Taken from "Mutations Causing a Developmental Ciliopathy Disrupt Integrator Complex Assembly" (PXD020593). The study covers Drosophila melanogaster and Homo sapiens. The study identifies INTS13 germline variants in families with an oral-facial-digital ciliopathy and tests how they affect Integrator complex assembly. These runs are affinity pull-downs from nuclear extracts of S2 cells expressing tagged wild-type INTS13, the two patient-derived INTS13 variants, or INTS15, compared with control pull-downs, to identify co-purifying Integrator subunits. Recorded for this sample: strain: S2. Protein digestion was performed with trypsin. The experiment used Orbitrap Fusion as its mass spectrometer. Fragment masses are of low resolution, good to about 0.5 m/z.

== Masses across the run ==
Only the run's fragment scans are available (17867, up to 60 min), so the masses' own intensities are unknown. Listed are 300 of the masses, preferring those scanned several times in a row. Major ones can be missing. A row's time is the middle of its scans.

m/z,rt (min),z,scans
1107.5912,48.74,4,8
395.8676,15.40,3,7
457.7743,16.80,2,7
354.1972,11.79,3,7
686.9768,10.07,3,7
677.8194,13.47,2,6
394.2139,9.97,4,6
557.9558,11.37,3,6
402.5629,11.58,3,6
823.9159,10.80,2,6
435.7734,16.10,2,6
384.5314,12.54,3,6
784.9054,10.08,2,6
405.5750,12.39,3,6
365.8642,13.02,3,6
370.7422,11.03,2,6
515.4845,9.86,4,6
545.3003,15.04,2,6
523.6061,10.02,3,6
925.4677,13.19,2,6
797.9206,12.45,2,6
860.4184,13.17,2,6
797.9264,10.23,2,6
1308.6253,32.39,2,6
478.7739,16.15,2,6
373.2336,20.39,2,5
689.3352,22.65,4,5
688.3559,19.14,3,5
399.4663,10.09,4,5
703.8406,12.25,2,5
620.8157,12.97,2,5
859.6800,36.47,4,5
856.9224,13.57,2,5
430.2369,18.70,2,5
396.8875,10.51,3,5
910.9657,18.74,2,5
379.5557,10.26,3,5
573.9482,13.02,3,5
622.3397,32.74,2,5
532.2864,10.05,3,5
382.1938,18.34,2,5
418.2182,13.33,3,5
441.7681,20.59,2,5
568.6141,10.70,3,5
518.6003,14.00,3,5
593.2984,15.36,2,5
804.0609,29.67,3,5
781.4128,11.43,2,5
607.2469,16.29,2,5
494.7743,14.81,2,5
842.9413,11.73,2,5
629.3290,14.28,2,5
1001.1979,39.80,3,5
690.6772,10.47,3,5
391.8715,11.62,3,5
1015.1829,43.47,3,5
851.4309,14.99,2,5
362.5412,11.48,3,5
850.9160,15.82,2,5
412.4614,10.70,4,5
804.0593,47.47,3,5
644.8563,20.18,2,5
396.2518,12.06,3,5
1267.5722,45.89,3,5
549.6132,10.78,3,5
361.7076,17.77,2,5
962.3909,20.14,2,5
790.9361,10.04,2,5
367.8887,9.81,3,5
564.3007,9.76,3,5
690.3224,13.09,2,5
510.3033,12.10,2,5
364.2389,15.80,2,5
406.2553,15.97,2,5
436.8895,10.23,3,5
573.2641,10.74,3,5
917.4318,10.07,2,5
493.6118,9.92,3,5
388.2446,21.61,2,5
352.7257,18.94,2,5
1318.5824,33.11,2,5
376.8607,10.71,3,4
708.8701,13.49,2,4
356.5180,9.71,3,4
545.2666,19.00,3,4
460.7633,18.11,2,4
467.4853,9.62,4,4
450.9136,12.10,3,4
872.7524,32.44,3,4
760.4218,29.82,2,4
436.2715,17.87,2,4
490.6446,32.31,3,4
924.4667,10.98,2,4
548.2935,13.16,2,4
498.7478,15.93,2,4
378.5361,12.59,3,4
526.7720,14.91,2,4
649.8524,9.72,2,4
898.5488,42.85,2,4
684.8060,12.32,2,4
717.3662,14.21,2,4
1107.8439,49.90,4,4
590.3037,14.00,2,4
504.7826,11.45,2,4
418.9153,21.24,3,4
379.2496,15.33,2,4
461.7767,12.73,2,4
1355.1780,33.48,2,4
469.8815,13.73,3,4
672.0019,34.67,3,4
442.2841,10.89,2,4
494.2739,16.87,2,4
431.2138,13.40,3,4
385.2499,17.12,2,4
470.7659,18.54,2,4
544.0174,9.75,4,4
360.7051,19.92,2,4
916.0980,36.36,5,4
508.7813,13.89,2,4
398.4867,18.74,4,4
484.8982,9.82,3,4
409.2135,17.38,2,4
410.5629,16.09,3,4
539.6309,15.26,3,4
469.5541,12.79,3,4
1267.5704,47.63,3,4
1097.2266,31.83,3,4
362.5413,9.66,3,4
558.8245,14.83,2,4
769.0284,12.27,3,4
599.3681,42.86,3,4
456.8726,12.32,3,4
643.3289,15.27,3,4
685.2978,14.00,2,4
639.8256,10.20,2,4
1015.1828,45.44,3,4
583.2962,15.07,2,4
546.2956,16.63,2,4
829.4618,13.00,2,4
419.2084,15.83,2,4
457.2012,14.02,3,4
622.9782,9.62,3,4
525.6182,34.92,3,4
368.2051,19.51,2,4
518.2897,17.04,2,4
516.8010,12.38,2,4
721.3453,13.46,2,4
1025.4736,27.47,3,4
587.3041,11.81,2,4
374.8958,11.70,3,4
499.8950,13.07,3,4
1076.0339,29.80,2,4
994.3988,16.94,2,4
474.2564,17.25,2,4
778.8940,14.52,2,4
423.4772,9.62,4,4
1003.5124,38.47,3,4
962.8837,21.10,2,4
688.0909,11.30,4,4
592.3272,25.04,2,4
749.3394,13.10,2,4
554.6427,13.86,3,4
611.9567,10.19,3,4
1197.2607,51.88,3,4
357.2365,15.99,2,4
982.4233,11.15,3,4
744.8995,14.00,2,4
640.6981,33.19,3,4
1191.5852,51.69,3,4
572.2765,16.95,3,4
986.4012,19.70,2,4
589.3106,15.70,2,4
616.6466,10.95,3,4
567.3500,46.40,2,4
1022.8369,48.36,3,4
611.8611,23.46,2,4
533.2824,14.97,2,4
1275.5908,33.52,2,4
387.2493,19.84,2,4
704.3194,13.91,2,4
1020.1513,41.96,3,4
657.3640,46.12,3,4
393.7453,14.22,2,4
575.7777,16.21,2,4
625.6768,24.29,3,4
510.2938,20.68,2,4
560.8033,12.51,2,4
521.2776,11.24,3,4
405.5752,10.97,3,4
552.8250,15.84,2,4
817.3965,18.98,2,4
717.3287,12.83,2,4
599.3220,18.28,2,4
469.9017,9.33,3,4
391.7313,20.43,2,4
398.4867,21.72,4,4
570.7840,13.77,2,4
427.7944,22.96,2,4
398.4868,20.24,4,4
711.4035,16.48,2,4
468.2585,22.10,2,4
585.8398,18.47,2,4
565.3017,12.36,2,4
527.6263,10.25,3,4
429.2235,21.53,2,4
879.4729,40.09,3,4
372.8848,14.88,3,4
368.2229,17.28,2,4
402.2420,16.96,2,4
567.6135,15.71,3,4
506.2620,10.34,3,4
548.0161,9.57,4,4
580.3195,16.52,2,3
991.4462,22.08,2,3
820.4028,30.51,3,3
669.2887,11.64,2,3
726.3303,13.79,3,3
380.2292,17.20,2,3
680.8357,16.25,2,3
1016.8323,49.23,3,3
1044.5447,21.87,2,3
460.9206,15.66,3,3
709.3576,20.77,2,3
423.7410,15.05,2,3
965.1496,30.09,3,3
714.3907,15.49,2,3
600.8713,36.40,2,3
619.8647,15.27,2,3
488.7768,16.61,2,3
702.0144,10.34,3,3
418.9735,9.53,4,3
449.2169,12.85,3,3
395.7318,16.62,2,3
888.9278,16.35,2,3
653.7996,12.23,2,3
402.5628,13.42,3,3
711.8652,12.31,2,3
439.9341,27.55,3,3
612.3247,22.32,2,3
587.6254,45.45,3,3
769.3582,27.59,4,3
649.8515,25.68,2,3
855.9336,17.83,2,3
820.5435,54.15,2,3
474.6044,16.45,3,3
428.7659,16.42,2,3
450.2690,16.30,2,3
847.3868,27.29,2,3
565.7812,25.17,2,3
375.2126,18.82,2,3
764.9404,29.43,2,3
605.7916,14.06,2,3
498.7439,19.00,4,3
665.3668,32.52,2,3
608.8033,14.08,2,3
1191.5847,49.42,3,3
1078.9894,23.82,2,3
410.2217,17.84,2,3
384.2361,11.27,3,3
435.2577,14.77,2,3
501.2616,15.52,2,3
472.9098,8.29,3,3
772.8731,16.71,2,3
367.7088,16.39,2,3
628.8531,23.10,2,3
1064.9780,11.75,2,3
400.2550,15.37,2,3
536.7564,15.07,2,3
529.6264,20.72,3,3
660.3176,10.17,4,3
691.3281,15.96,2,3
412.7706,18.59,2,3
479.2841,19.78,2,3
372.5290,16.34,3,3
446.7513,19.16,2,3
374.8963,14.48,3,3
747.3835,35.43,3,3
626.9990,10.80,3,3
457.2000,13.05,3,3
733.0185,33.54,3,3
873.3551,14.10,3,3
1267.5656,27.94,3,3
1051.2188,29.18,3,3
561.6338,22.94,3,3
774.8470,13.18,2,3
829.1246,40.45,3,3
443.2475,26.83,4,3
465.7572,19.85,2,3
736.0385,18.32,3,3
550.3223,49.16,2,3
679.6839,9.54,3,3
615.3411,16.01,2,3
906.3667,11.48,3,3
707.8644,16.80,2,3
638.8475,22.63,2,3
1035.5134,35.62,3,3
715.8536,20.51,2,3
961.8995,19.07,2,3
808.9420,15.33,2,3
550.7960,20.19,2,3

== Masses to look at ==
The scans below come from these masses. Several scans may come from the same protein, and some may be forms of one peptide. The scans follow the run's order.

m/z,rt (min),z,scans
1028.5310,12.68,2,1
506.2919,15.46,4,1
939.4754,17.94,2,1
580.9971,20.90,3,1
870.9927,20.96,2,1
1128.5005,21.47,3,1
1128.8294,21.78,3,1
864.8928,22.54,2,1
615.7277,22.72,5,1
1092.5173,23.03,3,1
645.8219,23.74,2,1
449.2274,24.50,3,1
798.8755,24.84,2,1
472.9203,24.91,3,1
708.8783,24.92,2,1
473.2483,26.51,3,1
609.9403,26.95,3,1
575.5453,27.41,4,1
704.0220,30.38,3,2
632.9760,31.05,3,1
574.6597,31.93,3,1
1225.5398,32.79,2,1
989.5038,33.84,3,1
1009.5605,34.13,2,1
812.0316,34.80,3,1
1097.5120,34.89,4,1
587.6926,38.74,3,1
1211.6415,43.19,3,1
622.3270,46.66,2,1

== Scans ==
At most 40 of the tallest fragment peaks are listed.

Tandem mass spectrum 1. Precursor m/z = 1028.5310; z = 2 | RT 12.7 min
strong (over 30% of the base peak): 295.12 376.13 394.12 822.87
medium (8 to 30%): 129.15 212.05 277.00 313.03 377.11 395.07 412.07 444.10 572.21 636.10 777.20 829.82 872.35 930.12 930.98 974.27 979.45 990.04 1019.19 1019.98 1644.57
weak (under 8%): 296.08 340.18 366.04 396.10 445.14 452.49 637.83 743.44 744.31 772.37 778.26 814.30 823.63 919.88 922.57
Match: NPTVPETTNQTETAKPTVK
Certainty: fairly confident
From: Double parked, isoform A (dup, Q7JVY2)
Interpreted peaks:
212.05 → b2
295.12 → b3-H2O
313.03 → b3
394.12 → b4-H2O
412.07 → b4
444.10 → y4
445.14 → y4 isotope
572.21 → y5
744.31 → y7
822.87 → y15^2
872.35 → y16^2
974.27 → y9
1019.19 → precursor-H2O^2
1644.57 → y15

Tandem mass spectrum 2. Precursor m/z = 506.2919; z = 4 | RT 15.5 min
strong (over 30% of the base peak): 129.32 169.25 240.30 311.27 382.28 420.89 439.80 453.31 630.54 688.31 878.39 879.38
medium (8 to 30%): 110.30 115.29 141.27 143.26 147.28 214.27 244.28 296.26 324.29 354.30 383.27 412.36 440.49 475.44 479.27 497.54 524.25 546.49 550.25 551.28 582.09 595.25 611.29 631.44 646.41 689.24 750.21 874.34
Match: AAAPAAAAPAPAAAAPAVAKPAPK
Certainty: confident
From: Large ribosomal subunit protein eL22 (RpL22, P50887)
Interpreted peaks:
115.29 → a2
143.26 → b2
147.28 → y1
214.27 → b3
244.28 → y2
311.27 → b4
354.30 → a5
382.28 → b5
383.27 → b5 isotope
412.36 → y4
420.89 → y14^3
439.80 → y9^2
453.31 → b6
475.44 → y10^2
524.25 → b7
546.49 → y12^2
582.09 → y13^2
595.25 → b8
611.29 → y6
630.54 → y14^2
750.21 → y17^2
878.39 → y9
879.38 → y9 isotope

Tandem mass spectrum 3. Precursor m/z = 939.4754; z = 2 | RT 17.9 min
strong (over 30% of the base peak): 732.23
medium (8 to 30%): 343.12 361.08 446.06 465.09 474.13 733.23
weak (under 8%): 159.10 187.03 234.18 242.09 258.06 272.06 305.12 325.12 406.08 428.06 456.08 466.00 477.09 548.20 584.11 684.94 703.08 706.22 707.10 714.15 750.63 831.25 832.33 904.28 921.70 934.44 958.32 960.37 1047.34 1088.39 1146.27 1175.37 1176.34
Match: TSTAIQTSQEVPGISGSSK
Certainty: confident
From: Double parked, isoform A (dup, Q7JVY2)
Interpreted peaks:
272.06 → b3-H2O
343.12 → b4-H2O
361.08 → b4
446.06 → a5
456.08 → b5-H2O
465.09 → y5
466.00 → y5 isotope
474.13 → b5
584.11 → b6-H2O
714.15 → y8-H2O
732.23 → y8
733.23 → y8 isotope
831.25 → y9
960.37 → y10
1047.34 → b10
1088.39 → y11
1175.37 → y12
1176.34 → y12 isotope

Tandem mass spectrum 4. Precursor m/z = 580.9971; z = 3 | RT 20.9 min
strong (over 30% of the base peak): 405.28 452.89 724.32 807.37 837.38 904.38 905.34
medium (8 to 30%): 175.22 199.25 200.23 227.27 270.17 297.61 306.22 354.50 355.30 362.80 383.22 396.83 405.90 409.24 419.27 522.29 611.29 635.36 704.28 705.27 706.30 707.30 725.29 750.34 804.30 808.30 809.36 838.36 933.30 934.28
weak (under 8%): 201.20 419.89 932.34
Match: KNRPDLIPGDLIYAR
Certainty: confident
From: Exosome complex component RRP40 (Rrp40, Q8IPX7)
Interpreted peaks:
306.22 → b5^2
362.80 → b6^2
409.24 → y3
419.27 → b7^2
452.89 → y8^2
522.29 → y4
611.29 → b5
635.36 → y5
724.32 → b6
725.29 → b6 isotope
750.34 → y6
807.37 → y7
808.30 → y7 isotope
837.38 → b7
838.36 → b7 isotope
904.38 → y8
905.34 → y8 isotope

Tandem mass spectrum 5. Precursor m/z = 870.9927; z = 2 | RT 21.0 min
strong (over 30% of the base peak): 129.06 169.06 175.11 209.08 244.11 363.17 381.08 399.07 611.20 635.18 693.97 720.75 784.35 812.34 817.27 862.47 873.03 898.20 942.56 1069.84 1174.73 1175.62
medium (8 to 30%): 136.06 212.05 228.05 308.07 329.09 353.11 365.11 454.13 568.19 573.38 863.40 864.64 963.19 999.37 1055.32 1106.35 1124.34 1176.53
Match: KNRPDLIPGDLIYAR
Certainty: fairly confident
From: Exosome complex component RRP40 (Rrp40, Q8IPX7)
Interpreted peaks:
136.06 → immonium Y
175.11 → y1
228.05 → y2-H2O
381.08 → b3-H2O
399.07 → b3
611.20 → b5
635.18 → y5
999.37 → y9-H2O
1106.35 → b10

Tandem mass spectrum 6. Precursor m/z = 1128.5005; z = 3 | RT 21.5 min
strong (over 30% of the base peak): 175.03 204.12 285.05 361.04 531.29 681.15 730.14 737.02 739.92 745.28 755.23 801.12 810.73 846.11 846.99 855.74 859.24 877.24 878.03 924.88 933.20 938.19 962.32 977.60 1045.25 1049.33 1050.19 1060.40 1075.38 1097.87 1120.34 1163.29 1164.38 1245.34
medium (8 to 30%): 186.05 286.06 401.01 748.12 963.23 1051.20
Match: NAVESPHAGVPMETSLAAEEEANGDEEEESVR
Certainty: fairly confident
From: Telomerase Cajal body protein 1 homolog (WDR79, Q6NL34)
Interpreted peaks:
175.03 → y1
186.05 → b2
285.05 → b3
361.04 → y3
748.12 → y6
810.73 → b16^2
877.24 → y7
962.32 → b10
963.23 → b10 isotope
1049.33 → y9
1050.19 → y9 isotope
1075.38 → b21^2
1097.87 → y20^2
1163.29 → y10
1164.38 → y10 isotope

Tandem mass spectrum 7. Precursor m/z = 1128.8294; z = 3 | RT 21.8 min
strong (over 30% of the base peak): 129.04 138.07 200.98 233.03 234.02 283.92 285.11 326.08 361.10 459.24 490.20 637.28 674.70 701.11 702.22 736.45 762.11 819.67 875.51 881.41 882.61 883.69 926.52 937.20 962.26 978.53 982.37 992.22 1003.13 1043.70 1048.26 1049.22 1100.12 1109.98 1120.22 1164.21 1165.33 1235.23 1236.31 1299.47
Against scan 6, this peptide measures about 0.99 Da heavier. Recurring here: that scan's b3, b10, y3 and y9.
Match: NAVESPHAGVPMETSLAAEEEAN(deam)GDEEEESVR
Certainty: leaning
From: Telomerase Cajal body protein 1 homolog (WDR79, Q6NL34), if the peptide is right
Interpreted peaks:
285.11 → b3
361.10 → y3
490.20 → y4
962.26 → b10
992.22 → y8
1049.22 → y9
1164.21 → y10
1165.33 → y10 isotope
1235.23 → y11
1236.31 → y11 isotope

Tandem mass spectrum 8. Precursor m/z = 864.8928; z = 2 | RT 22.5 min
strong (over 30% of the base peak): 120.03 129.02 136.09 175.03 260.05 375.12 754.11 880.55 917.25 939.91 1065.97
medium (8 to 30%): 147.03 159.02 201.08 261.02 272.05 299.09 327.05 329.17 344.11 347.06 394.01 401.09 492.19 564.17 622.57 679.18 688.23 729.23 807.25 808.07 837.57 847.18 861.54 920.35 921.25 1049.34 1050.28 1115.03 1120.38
Match: STTGFDAELQDGLSC(cam)K
Certainty: confident
From: Inosine-5'-monophosphate dehydrogenase (ras, Q07152)
Interpreted peaks:
120.03 → immonium F
129.02 → y1-H2O
147.03 → y1
272.05 → b3-H2O
329.17 → b4-H2O
347.06 → b4
394.01 → y3
564.17 → y5
679.18 → y6
807.25 → y7
920.35 → y8
1049.34 → y9
1120.38 → y10

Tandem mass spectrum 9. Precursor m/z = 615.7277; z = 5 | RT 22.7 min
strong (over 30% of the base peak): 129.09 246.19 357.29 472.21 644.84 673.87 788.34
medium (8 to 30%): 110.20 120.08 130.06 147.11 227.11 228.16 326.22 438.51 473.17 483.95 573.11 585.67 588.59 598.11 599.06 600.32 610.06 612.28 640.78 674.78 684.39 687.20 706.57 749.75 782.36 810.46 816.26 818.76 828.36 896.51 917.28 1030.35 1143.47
Match: SRVETNETLLHSLSSHINVEDIKPEVK
Certainty: confident
From: KAT8 regulatory NSL complex subunit 2 (dgt1, A0A0B4LHU7)
Interpreted peaks:
110.20 → immonium H
129.09 → y1-H2O
147.11 → y1
227.11 → b2-NH3
246.19 → y2
326.22 → b3-NH3
357.29 → y6^2
472.21 → y4 or b4
573.11 → b5
585.67 → y10^2
598.11 → b16^3
600.32 → y5
612.28 → precursor-H2O^5
640.78 → b11^2
644.84 → y17^3
673.87 → b18^3
684.39 → b12^2
687.20 → b6
749.75 → b20^3
788.34 → b21^3 or a7
810.46 → y7-H2O
816.26 → b7
818.76 → b15-H2O^2
828.36 → y7
896.51 → b16^2
917.28 → b8
1030.35 → b9
1143.47 → b10

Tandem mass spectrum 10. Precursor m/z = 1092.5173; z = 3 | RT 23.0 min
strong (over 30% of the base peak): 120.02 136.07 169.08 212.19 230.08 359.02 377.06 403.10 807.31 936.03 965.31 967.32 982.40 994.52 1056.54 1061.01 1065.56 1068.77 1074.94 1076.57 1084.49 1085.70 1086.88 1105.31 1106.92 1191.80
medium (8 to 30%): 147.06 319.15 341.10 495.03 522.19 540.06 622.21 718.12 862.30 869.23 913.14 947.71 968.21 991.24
Match: QTFYPASVVDGEQLQLQEHNQNQSQSSGR
Certainty: fairly confident
From: Uncharacterized protein, isoform C (Dmel\CG17233, Q9VWA0)
Interpreted peaks:
120.02 → immonium F
136.07 → immonium Y
230.08 → b2
319.15 → y3
377.06 → b3
522.19 → b4-H2O
540.06 → b4
622.21 → y11^2
807.31 → y14^2
862.30 → y15-NH3^2 or y15-H2O^2
913.14 → y25^3
967.32 → y26^3
991.24 → y9 or y17^2
1084.49 → y19^2
1105.31 → y10
1191.80 → y21^2

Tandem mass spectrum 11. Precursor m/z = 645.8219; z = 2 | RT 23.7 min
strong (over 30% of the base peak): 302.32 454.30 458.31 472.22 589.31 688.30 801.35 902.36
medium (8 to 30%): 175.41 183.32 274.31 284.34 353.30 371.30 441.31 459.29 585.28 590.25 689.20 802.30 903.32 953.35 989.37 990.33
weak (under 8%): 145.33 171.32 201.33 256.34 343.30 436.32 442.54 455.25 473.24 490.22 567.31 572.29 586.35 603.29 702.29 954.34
Match: (ac)-SATSTIVMPGER
Certainty: confident
From: Exosome complex component RRP40 (Rrp40, Q8IPX7)
Interpreted peaks:
175.41 → y1
183.32 → b2-H2O
201.33 → b2
274.31 → a3
284.34 → b3-H2O
302.32 → b3
343.30 → y3-H2O
371.30 → b4-H2O
441.31 → y4-NH3
458.31 → y4
459.29 → y4 isotope
472.22 → b5-H2O
473.24 → b5-H2O isotope
490.22 → b5
585.28 → b6-H2O
586.35 → b6-H2O isotope
589.31 → y5
590.25 → y5 isotope
603.29 → b6
688.30 → y6
689.20 → y6 isotope
702.29 → b7
801.35 → y7
802.30 → y7 isotope
902.36 → y8
903.32 → y8 isotope
989.37 → y9
990.33 → y9 isotope

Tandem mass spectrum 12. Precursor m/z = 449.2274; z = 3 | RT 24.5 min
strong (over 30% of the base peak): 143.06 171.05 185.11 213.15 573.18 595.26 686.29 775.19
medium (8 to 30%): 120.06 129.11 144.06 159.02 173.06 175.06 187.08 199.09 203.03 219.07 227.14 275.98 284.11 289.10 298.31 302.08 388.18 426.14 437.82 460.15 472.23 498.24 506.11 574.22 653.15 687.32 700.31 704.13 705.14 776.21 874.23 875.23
Match: GLDSVVAMFHNR
Certainty: confident
From: Double parked, isoform A (dup, Q7JVY2)
Interpreted peaks:
120.06 → immonium F
143.06 → a2
171.05 → b2
175.06 → y1
289.10 → y2
388.18 → y6^2
426.14 → y3
437.82 → y7^2
472.23 → b5
573.18 → y4
574.22 → y4 isotope
686.29 → y5-H2O
687.32 → y5-H2O isotope
704.13 → y5
705.14 → y5 isotope
775.19 → y6
776.21 → y6 isotope
874.23 → y7

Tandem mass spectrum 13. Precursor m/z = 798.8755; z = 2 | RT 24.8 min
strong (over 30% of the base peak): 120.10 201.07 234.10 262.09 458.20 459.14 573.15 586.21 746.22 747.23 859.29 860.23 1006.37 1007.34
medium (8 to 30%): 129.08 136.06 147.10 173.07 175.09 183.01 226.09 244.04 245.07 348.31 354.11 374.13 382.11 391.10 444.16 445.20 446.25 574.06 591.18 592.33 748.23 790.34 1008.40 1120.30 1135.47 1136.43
Match: EAFNEFLC(cam)QPVSR
Certainty: confident
From: FI23980p1 (Gpkow, Q9VES0)
Interpreted peaks:
120.10 → immonium F
173.07 → a2
175.09 → y1
183.01 → b2-H2O
201.07 → b2
244.04 → y2-H2O
262.09 → y2
348.31 → b3
374.13 → y6^2
444.16 → b4-H2O
458.20 → y4
459.14 → y4 isotope
573.15 → b5-H2O
586.21 → y5
591.18 → b5
746.22 → y6
747.23 → y6 isotope
859.29 → y7
860.23 → y7 isotope
1006.37 → y8
1007.34 → y8 isotope
1135.47 → y9
1136.43 → y9 isotope

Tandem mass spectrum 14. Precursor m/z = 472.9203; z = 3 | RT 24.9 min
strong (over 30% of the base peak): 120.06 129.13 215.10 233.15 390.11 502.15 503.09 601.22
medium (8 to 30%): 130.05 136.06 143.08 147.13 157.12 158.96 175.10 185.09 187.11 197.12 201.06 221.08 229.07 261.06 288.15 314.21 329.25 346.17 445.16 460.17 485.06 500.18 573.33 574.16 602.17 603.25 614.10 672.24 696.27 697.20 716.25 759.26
Match: ELPYEIAVGVNGR
Certainty: confident
From: Exosome complex component RRP40 (Rrp40, Q8IPX7)
Interpreted peaks:
136.06 → immonium Y
175.10 → y1
215.10 → a2
346.17 → y3
445.16 → y4
485.06 → b4-H2O or y5-NH3
502.15 → y5
601.22 → y6
602.17 → y6 isotope
672.24 → y7

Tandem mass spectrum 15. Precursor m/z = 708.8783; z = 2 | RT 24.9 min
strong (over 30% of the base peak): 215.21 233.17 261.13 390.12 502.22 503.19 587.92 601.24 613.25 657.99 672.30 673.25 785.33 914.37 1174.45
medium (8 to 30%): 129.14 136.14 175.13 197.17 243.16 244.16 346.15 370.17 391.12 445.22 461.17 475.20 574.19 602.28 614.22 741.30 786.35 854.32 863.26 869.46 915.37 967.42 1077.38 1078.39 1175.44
Same neutral mass as scan 14, in a different charge state and at about the same time. The peaks in common include scan 14's y1, y3, y4, y5, y6 and y7.
Match: ELPYEIAVGVNGR
Certainty: confident
From: Exosome complex component RRP40 (Rrp40, Q8IPX7)
Interpreted peaks:
136.14 → immonium Y
175.13 → y1
243.16 → b2
346.15 → y3
445.22 → y4
475.20 → a4
502.22 → y5
587.92 → y11^2
601.24 → y6
602.28 → y6 isotope
672.30 → y7
673.25 → y7 isotope
785.33 → y8
786.35 → y8 isotope
914.37 → y9
1077.38 → y10
1078.39 → y10 isotope
1174.45 → y11
1175.44 → y11 isotope

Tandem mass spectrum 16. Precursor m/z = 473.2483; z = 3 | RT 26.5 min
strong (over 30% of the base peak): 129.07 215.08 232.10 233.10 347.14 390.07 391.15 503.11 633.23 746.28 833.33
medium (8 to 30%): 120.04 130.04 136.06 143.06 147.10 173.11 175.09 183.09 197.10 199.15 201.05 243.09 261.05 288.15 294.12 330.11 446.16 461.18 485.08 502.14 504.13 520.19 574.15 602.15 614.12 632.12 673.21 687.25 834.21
Match: ELPYEIAVGVN(deam)GR
Certainty: confident
From: Exosome complex component RRP40 (Rrp40, Q8IPX7)
Interpreted peaks:
136.06 → immonium Y
175.09 → y1
215.08 → a2
232.10 → y2
243.09 → b2
330.11 → y3-NH3
347.14 → y3
446.16 → y4
485.08 → b4-H2O or y5-H2O
503.11 → y5 or b4
602.15 → y6
614.12 → b5-H2O
632.12 → b5
673.21 → y7

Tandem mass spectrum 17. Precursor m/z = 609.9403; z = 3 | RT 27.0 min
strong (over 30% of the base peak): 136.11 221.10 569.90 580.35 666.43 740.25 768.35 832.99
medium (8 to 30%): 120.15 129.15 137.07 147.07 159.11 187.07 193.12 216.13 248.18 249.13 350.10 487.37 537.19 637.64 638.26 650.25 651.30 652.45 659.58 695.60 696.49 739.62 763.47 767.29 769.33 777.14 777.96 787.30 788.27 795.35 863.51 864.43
Match: YGEFGN(deam)GEWHLFSGAR
Certainty: fairly confident
From: Telomerase Cajal body protein 1 homolog (WDR79, Q6NL34)
Interpreted peaks:
120.15 → immonium F
136.11 → immonium Y
159.11 → immonium W
193.12 → a2
221.10 → b2
350.10 → b3
487.37 → y8^2
537.19 → y5
580.35 → y10^2
638.26 → y11^2
650.25 → y6
651.30 → y6 isotope
666.43 → y12^2
740.25 → y13^2
763.47 → b13^2
787.30 → y7
788.27 → y7 isotope
795.35 → y14-H2O^2
832.99 → y15^2

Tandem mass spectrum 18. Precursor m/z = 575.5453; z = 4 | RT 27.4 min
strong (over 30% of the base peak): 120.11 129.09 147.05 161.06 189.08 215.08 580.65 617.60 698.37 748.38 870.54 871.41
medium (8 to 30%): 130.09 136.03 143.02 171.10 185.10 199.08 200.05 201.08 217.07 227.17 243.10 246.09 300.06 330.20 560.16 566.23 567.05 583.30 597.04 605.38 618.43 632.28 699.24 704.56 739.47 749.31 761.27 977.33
Match: TSELEPFSHFILHEGLSEVK
Certainty: fairly confident
From: Integrator complex subunit 1 (IntS1, Q9W1C5)
Interpreted peaks:
120.11 → immonium F
129.09 → y1-H2O
147.05 → y1
161.06 → a2
189.08 → b2
246.09 → y2
300.06 → b3-H2O
560.16 → b5
580.65 → y15^3
632.28 → y6
704.56 → y18^3 or y12^2
739.47 → y13-H2O^2
748.38 → y13^2
761.27 → y7
870.54 → y15^2

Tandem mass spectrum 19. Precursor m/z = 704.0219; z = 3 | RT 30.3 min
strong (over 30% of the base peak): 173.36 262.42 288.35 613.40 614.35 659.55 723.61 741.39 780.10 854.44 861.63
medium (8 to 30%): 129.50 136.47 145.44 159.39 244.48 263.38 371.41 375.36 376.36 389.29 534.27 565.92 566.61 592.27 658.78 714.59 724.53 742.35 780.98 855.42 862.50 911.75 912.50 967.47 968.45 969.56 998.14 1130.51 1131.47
Match: no reliable match

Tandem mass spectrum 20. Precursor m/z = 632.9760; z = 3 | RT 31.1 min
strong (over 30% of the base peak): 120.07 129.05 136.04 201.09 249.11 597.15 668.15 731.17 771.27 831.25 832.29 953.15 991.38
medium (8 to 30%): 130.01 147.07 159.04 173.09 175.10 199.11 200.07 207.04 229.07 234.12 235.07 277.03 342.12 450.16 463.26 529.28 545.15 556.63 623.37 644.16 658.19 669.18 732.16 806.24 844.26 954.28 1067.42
Match: VGDKWYGFIYAFTDSK
Certainty: confident
From: Integrator complex subunit 14 (IntS14, Q9VPY0)
Interpreted peaks:
120.07 → immonium F
129.05 → a2 or y1-H2O
136.04 → immonium Y
147.07 → y1
159.04 → immonium W
175.10 → y3^2
201.09 → b4^2
234.12 → y2
450.16 → y4
597.15 → y5
668.15 → y6
669.18 → y6 isotope
731.17 → b6-H2O
732.16 → b6-H2O isotope
806.24 → b7
831.25 → y7
953.15 → b8
954.28 → b8 isotope

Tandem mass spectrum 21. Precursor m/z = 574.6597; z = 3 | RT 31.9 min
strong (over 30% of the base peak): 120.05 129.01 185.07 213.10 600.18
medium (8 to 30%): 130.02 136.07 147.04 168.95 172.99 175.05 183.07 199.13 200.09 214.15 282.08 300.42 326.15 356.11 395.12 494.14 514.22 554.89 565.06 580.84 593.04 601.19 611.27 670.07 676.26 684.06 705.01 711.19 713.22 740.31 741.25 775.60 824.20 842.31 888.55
Match: LVLPALSADELPLDGAK
Certainty: fairly confident
From: FI23980p1 (Gpkow, Q9VES0)
Interpreted peaks:
129.01 → y1-H2O
147.04 → y1
185.07 → a2
200.09 → y2-H2O
213.10 → b2
326.15 → b3
494.14 → b5
600.18 → y6
601.19 → y6 isotope
676.26 → b7-H2O
713.22 → y7
842.31 → y8

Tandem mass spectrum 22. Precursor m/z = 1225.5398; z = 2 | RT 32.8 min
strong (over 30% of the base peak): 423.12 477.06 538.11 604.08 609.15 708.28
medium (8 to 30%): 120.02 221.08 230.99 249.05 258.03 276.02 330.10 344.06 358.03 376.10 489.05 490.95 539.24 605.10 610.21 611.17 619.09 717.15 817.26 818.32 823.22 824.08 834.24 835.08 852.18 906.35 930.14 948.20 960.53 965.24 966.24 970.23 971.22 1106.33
Match: FTIDC(cam)TNIAEDSIM(ox)DVADFEK
Certainty: confident
From: Large ribosomal subunit protein eL22 (RpL22, P50887)
Interpreted peaks:
221.08 → a2
230.99 → b2-H2O
249.05 → b2
258.03 → y2-H2O
276.02 → y2
344.06 → b3-H2O
423.12 → y3
477.06 → b4
538.11 → y4
609.15 → y5
610.21 → y5 isotope
619.09 → b5-H2O
708.28 → y6
823.22 → y7
824.08 → y7 isotope
834.24 → b7-H2O
852.18 → b7
948.20 → b8-NH3
965.24 → b8
966.24 → b8 isotope
970.23 → y8
971.22 → y8 isotope

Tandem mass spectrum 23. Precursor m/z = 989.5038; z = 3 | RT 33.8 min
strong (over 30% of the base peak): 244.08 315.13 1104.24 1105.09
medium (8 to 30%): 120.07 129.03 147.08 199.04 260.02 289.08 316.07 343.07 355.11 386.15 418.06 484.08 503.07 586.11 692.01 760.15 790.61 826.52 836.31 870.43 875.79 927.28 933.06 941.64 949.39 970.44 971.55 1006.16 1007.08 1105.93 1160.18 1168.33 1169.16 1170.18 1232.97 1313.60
Match: SGVVC(cam)QEPVASILEDSSC(cam)VLHLTVAPAK
Certainty: confident
From: KAT8 regulatory NSL complex subunit 2 (dgt1, A0A0B4LHU7)
Interpreted peaks:
129.03 → y1-H2O
147.08 → y1
244.08 → b3
315.13 → y3
343.07 → b4
386.15 → y4
503.07 → b5
586.11 → y6
692.01 → y13^2
760.15 → b7
836.31 → y8 or b16^2
870.43 → y16^2
927.28 → y17^2
941.64 → y26^3
949.39 → y9
970.44 → y18^2
1006.16 → y19^2
1104.24 → y21^2
1168.33 → y22^2

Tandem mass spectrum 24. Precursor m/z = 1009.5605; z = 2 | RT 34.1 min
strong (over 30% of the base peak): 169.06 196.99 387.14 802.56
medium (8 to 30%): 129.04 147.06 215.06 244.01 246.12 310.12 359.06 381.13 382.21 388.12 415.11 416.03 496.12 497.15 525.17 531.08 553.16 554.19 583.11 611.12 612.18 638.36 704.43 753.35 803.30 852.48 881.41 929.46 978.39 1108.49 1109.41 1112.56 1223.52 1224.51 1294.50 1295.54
Match: (pyro)-QFGVPVIADGGIQSIGHIVK
Certainty: confident
From: Inosine-5'-monophosphate dehydrogenase (ras, Q07152)
Interpreted peaks:
129.04 → y1-H2O
147.06 → y1
246.12 → y2
359.06 → y3
387.14 → a4
415.11 → b4
496.12 → y4
497.15 → y4 isotope
553.16 → y5
583.11 → a6
611.12 → b6
704.43 → y14^2
753.35 → y7
802.56 → y16^2
881.41 → y8
1108.49 → y11
1109.41 → y11 isotope
1223.52 → y12
1294.50 → y13
1295.54 → y13 isotope

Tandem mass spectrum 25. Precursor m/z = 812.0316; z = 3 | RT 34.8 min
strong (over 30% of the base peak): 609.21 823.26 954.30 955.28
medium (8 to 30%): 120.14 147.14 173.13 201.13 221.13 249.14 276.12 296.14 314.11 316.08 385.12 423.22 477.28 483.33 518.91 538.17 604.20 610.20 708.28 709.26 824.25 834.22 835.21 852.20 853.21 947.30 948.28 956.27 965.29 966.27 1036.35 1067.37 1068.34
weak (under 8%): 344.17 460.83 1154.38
Relative to scan 22, this peptide measures about 15.99 Da lighter. The peaks in common include that scan's b7, b8, y2, y3, y4, y5, y6 and y7. Moved by the same mass: that scan's y8 to 954.30.
Match: FTIDC(cam)TNIAEDSIMDVADFEK
Certainty: confident
From: Large ribosomal subunit protein eL22 (RpL22, P50887)
Interpreted peaks:
120.14 → immonium F
147.14 → y1
221.13 → a2
249.14 → b2
276.12 → y2
344.17 → b3-H2O
423.22 → y3
477.28 → b4
483.33 → b8^2
518.91 → b9^2
538.17 → y4
609.21 → y5
610.20 → y5 isotope
708.28 → y6
709.26 → y6 isotope
823.26 → y7
824.25 → y7 isotope
834.22 → b7-H2O
852.20 → b7
853.21 → b7 isotope
947.30 → b8-H2O
954.30 → y8
955.28 → y8 isotope
965.29 → b8
966.27 → b8 isotope
1036.35 → b9
1067.37 → y9
1068.34 → y9 isotope
1154.38 → y10

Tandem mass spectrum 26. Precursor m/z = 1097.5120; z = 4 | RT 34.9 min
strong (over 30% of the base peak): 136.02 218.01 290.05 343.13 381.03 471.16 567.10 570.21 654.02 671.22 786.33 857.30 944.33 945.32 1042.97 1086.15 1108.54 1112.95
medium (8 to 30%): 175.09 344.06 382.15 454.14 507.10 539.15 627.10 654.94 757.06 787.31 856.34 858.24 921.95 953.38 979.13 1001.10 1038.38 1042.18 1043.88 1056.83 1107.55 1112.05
Match: GC(cam)YWSPDGTC(cam)LLVPVHLDGMHVIEMPSDLYSADTVQPAR
Certainty: fairly confident
From: Telomerase Cajal body protein 1 homolog (WDR79, Q6NL34)
Interpreted peaks:
136.02 → immonium Y
175.09 → y1
218.01 → b2
343.13 → y3
381.03 → b3
382.15 → b3 isotope
454.14 → y4-NH3
471.16 → y4
539.15 → a4
567.10 → b4
570.21 → y5
654.02 → b5
654.94 → b5 isotope
671.22 → y6
786.33 → y7
787.31 → y7 isotope
857.30 → y8
858.24 → y8 isotope
921.95 → b16^2
944.33 → y9
945.32 → y9 isotope
1107.55 → y10

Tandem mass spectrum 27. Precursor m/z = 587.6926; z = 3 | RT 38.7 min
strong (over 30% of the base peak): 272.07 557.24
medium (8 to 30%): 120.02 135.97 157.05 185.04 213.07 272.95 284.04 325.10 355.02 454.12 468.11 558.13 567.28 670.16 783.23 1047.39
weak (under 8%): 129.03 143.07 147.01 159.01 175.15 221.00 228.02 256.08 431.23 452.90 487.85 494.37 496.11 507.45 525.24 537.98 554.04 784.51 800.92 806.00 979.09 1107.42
Match: VLALAVSPLNLLGIDPR
Certainty: confident
From: Non-canonical poly(A) RNA polymerase protein Trf4-1 (Trf4-1, Q7KVS9)
Interpreted peaks:
157.05 → y1-H2O
175.15 → y1
185.04 → a2
213.07 → b2
256.08 → a3
272.07 → y2
284.04 → b3
468.11 → b5
557.24 → y5
558.13 → y5 isotope
567.28 → b6
670.16 → y6
783.23 → y7
1107.42 → y10

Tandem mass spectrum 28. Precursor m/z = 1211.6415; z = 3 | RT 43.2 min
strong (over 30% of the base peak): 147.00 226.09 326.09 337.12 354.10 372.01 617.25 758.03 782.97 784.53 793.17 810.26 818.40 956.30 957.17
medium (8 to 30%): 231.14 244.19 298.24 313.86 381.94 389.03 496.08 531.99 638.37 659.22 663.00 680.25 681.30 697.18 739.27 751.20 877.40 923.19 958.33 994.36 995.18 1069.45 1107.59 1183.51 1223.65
Match: ENQPEVLLADIMTTELVTAPNGINLPTANAILEK
Certainty: fairly confident
From: Inosine-5'-monophosphate dehydrogenase (ras, Q07152)
Interpreted peaks:
147.00 → y1
372.01 → b3
389.03 → y3
697.18 → b6
782.97 → y15^2
810.26 → b7
818.40 → y16^2
956.30 → y9
994.36 → b9
1069.45 → y10
1183.51 → y11

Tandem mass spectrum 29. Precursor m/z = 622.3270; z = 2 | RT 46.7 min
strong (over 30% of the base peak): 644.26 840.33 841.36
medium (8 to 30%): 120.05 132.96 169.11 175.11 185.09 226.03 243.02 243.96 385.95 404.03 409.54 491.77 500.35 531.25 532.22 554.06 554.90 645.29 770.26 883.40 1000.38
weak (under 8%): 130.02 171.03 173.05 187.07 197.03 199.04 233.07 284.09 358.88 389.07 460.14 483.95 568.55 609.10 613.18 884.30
Match: ENC(cam)PVLAALTR
Certainty: confident
From: Exosome complex component RRP40 (Rrp40, Q8IPX7)
Interpreted peaks:
175.11 → y1
226.03 → b2-H2O
243.96 → b2
385.95 → b3-H2O
389.07 → y3
404.03 → b3
460.14 → y4
483.95 → b4-NH3
491.77 → y9-H2O^2
531.25 → y5
532.22 → y5 isotope
613.18 → precursor-H2O^2
644.26 → y6
645.29 → y6 isotope
840.33 → y8
841.36 → y8 isotope
1000.38 → y9

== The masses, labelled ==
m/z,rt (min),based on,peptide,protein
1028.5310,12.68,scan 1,NPTVPETTNQTETAKPTVK,dup
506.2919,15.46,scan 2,AAAPAAAAPAPAAAAPAVAKPAPK,RpL22
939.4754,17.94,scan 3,TSTAIQTSQEVPGISGSSK,dup
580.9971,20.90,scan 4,KNRPDLIPGDLIYAR,Rrp40
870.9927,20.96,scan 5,KNRPDLIPGDLIYAR,Rrp40
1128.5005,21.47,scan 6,NAVESPHAGVPMETSLAAEEEANGDEEEESVR,WDR79
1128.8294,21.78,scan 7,NAVESPHAGVPMETSLAAEEEAN(deam)GDEEEESVR (uncertain),"WDR79, if the peptide is right"
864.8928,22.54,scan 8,STTGFDAELQDGLSC(cam)K,ras
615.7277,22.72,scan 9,SRVETNETLLHSLSSHINVEDIKPEVK,dgt1
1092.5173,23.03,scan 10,QTFYPASVVDGEQLQLQEHNQNQSQSSGR,"Uncharacterized protein, isoform C (Q9VWA0)"
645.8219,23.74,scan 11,(ac)-SATSTIVMPGER,Rrp40
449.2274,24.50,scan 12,GLDSVVAMFHNR,dup
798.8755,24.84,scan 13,EAFNEFLC(cam)QPVSR,Gpkow
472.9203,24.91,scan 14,ELPYEIAVGVNGR,Rrp40
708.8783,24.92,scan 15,ELPYEIAVGVNGR,Rrp40
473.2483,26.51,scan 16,ELPYEIAVGVN(deam)GR,Rrp40
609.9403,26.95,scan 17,YGEFGN(deam)GEWHLFSGAR,WDR79
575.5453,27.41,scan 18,TSELEPFSHFILHEGLSEVK,IntS1
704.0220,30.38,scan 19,not assigned,-
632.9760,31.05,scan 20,VGDKWYGFIYAFTDSK,IntS14
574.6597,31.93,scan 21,LVLPALSADELPLDGAK,Gpkow
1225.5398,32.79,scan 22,FTIDC(cam)TNIAEDSIM(ox)DVADFEK,RpL22
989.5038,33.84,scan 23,SGVVC(cam)QEPVASILEDSSC(cam)VLHLTVAPAK,dgt1
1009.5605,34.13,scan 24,(pyro)-QFGVPVIADGGIQSIGHIVK,ras
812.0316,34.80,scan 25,FTIDC(cam)TNIAEDSIMDVADFEK,RpL22
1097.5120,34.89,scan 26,GC(cam)YWSPDGTC(cam)LLVPVHLDGMHVIEMPSDLYSADTVQPAR,WDR79
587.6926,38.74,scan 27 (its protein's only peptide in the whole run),VLALAVSPLNLLGIDPR,Trf4-1 (rests on one peptide)
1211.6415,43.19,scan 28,ENQPEVLLADIMTTELVTAPNGINLPTANAILEK,ras
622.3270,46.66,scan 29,ENC(cam)PVLAALTR,Rrp40

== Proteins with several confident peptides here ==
- Scans 1, 3 and 12: 3 peptides of Double parked, isoform A (dup, Q7JVY2). These scans cover residues 331-342 and 564-601 of its 743 residues.
- Scans 2, 22 and 25: 2 peptides of Large ribosomal subunit protein eL22 (RpL22, P50887). These scans cover residues 138-161 and 193-213 of its 299 residues.
- Scans 4, 5, 11, 14, 15, 16 and 29: 4 peptides of Exosome complex component RRP40 (Rrp40, Q8IPX7). These scans cover residues 2-13, 107-121 and 167-190 of its 232 residues.
- Scans 6, 17 and 26: 3 peptides of Telomerase Cajal body protein 1 homolog (WDR79, Q6NL34). These scans cover residues 99-130, 187-225 and 388-403 of its 543 residues. Scan 7 may belong here too.
- Scans 8, 24 and 28: 3 peptides of Inosine-5'-monophosphate dehydrogenase (ras, Q07152). These scans cover residues 28-43, 189-222 and 375-394 of its 537 residues.
- Scans 9 and 23: 2 peptides of KAT8 regulatory NSL complex subunit 2 (dgt1, A0A0B4LHU7). These scans cover residues 125-151 and 390-417 of its 589 residues.
- Scans 13 and 21: 2 peptides of FI23980p1 (Gpkow, Q9VES0). These scans cover residues 133-149 and 264-276 of its 543 residues.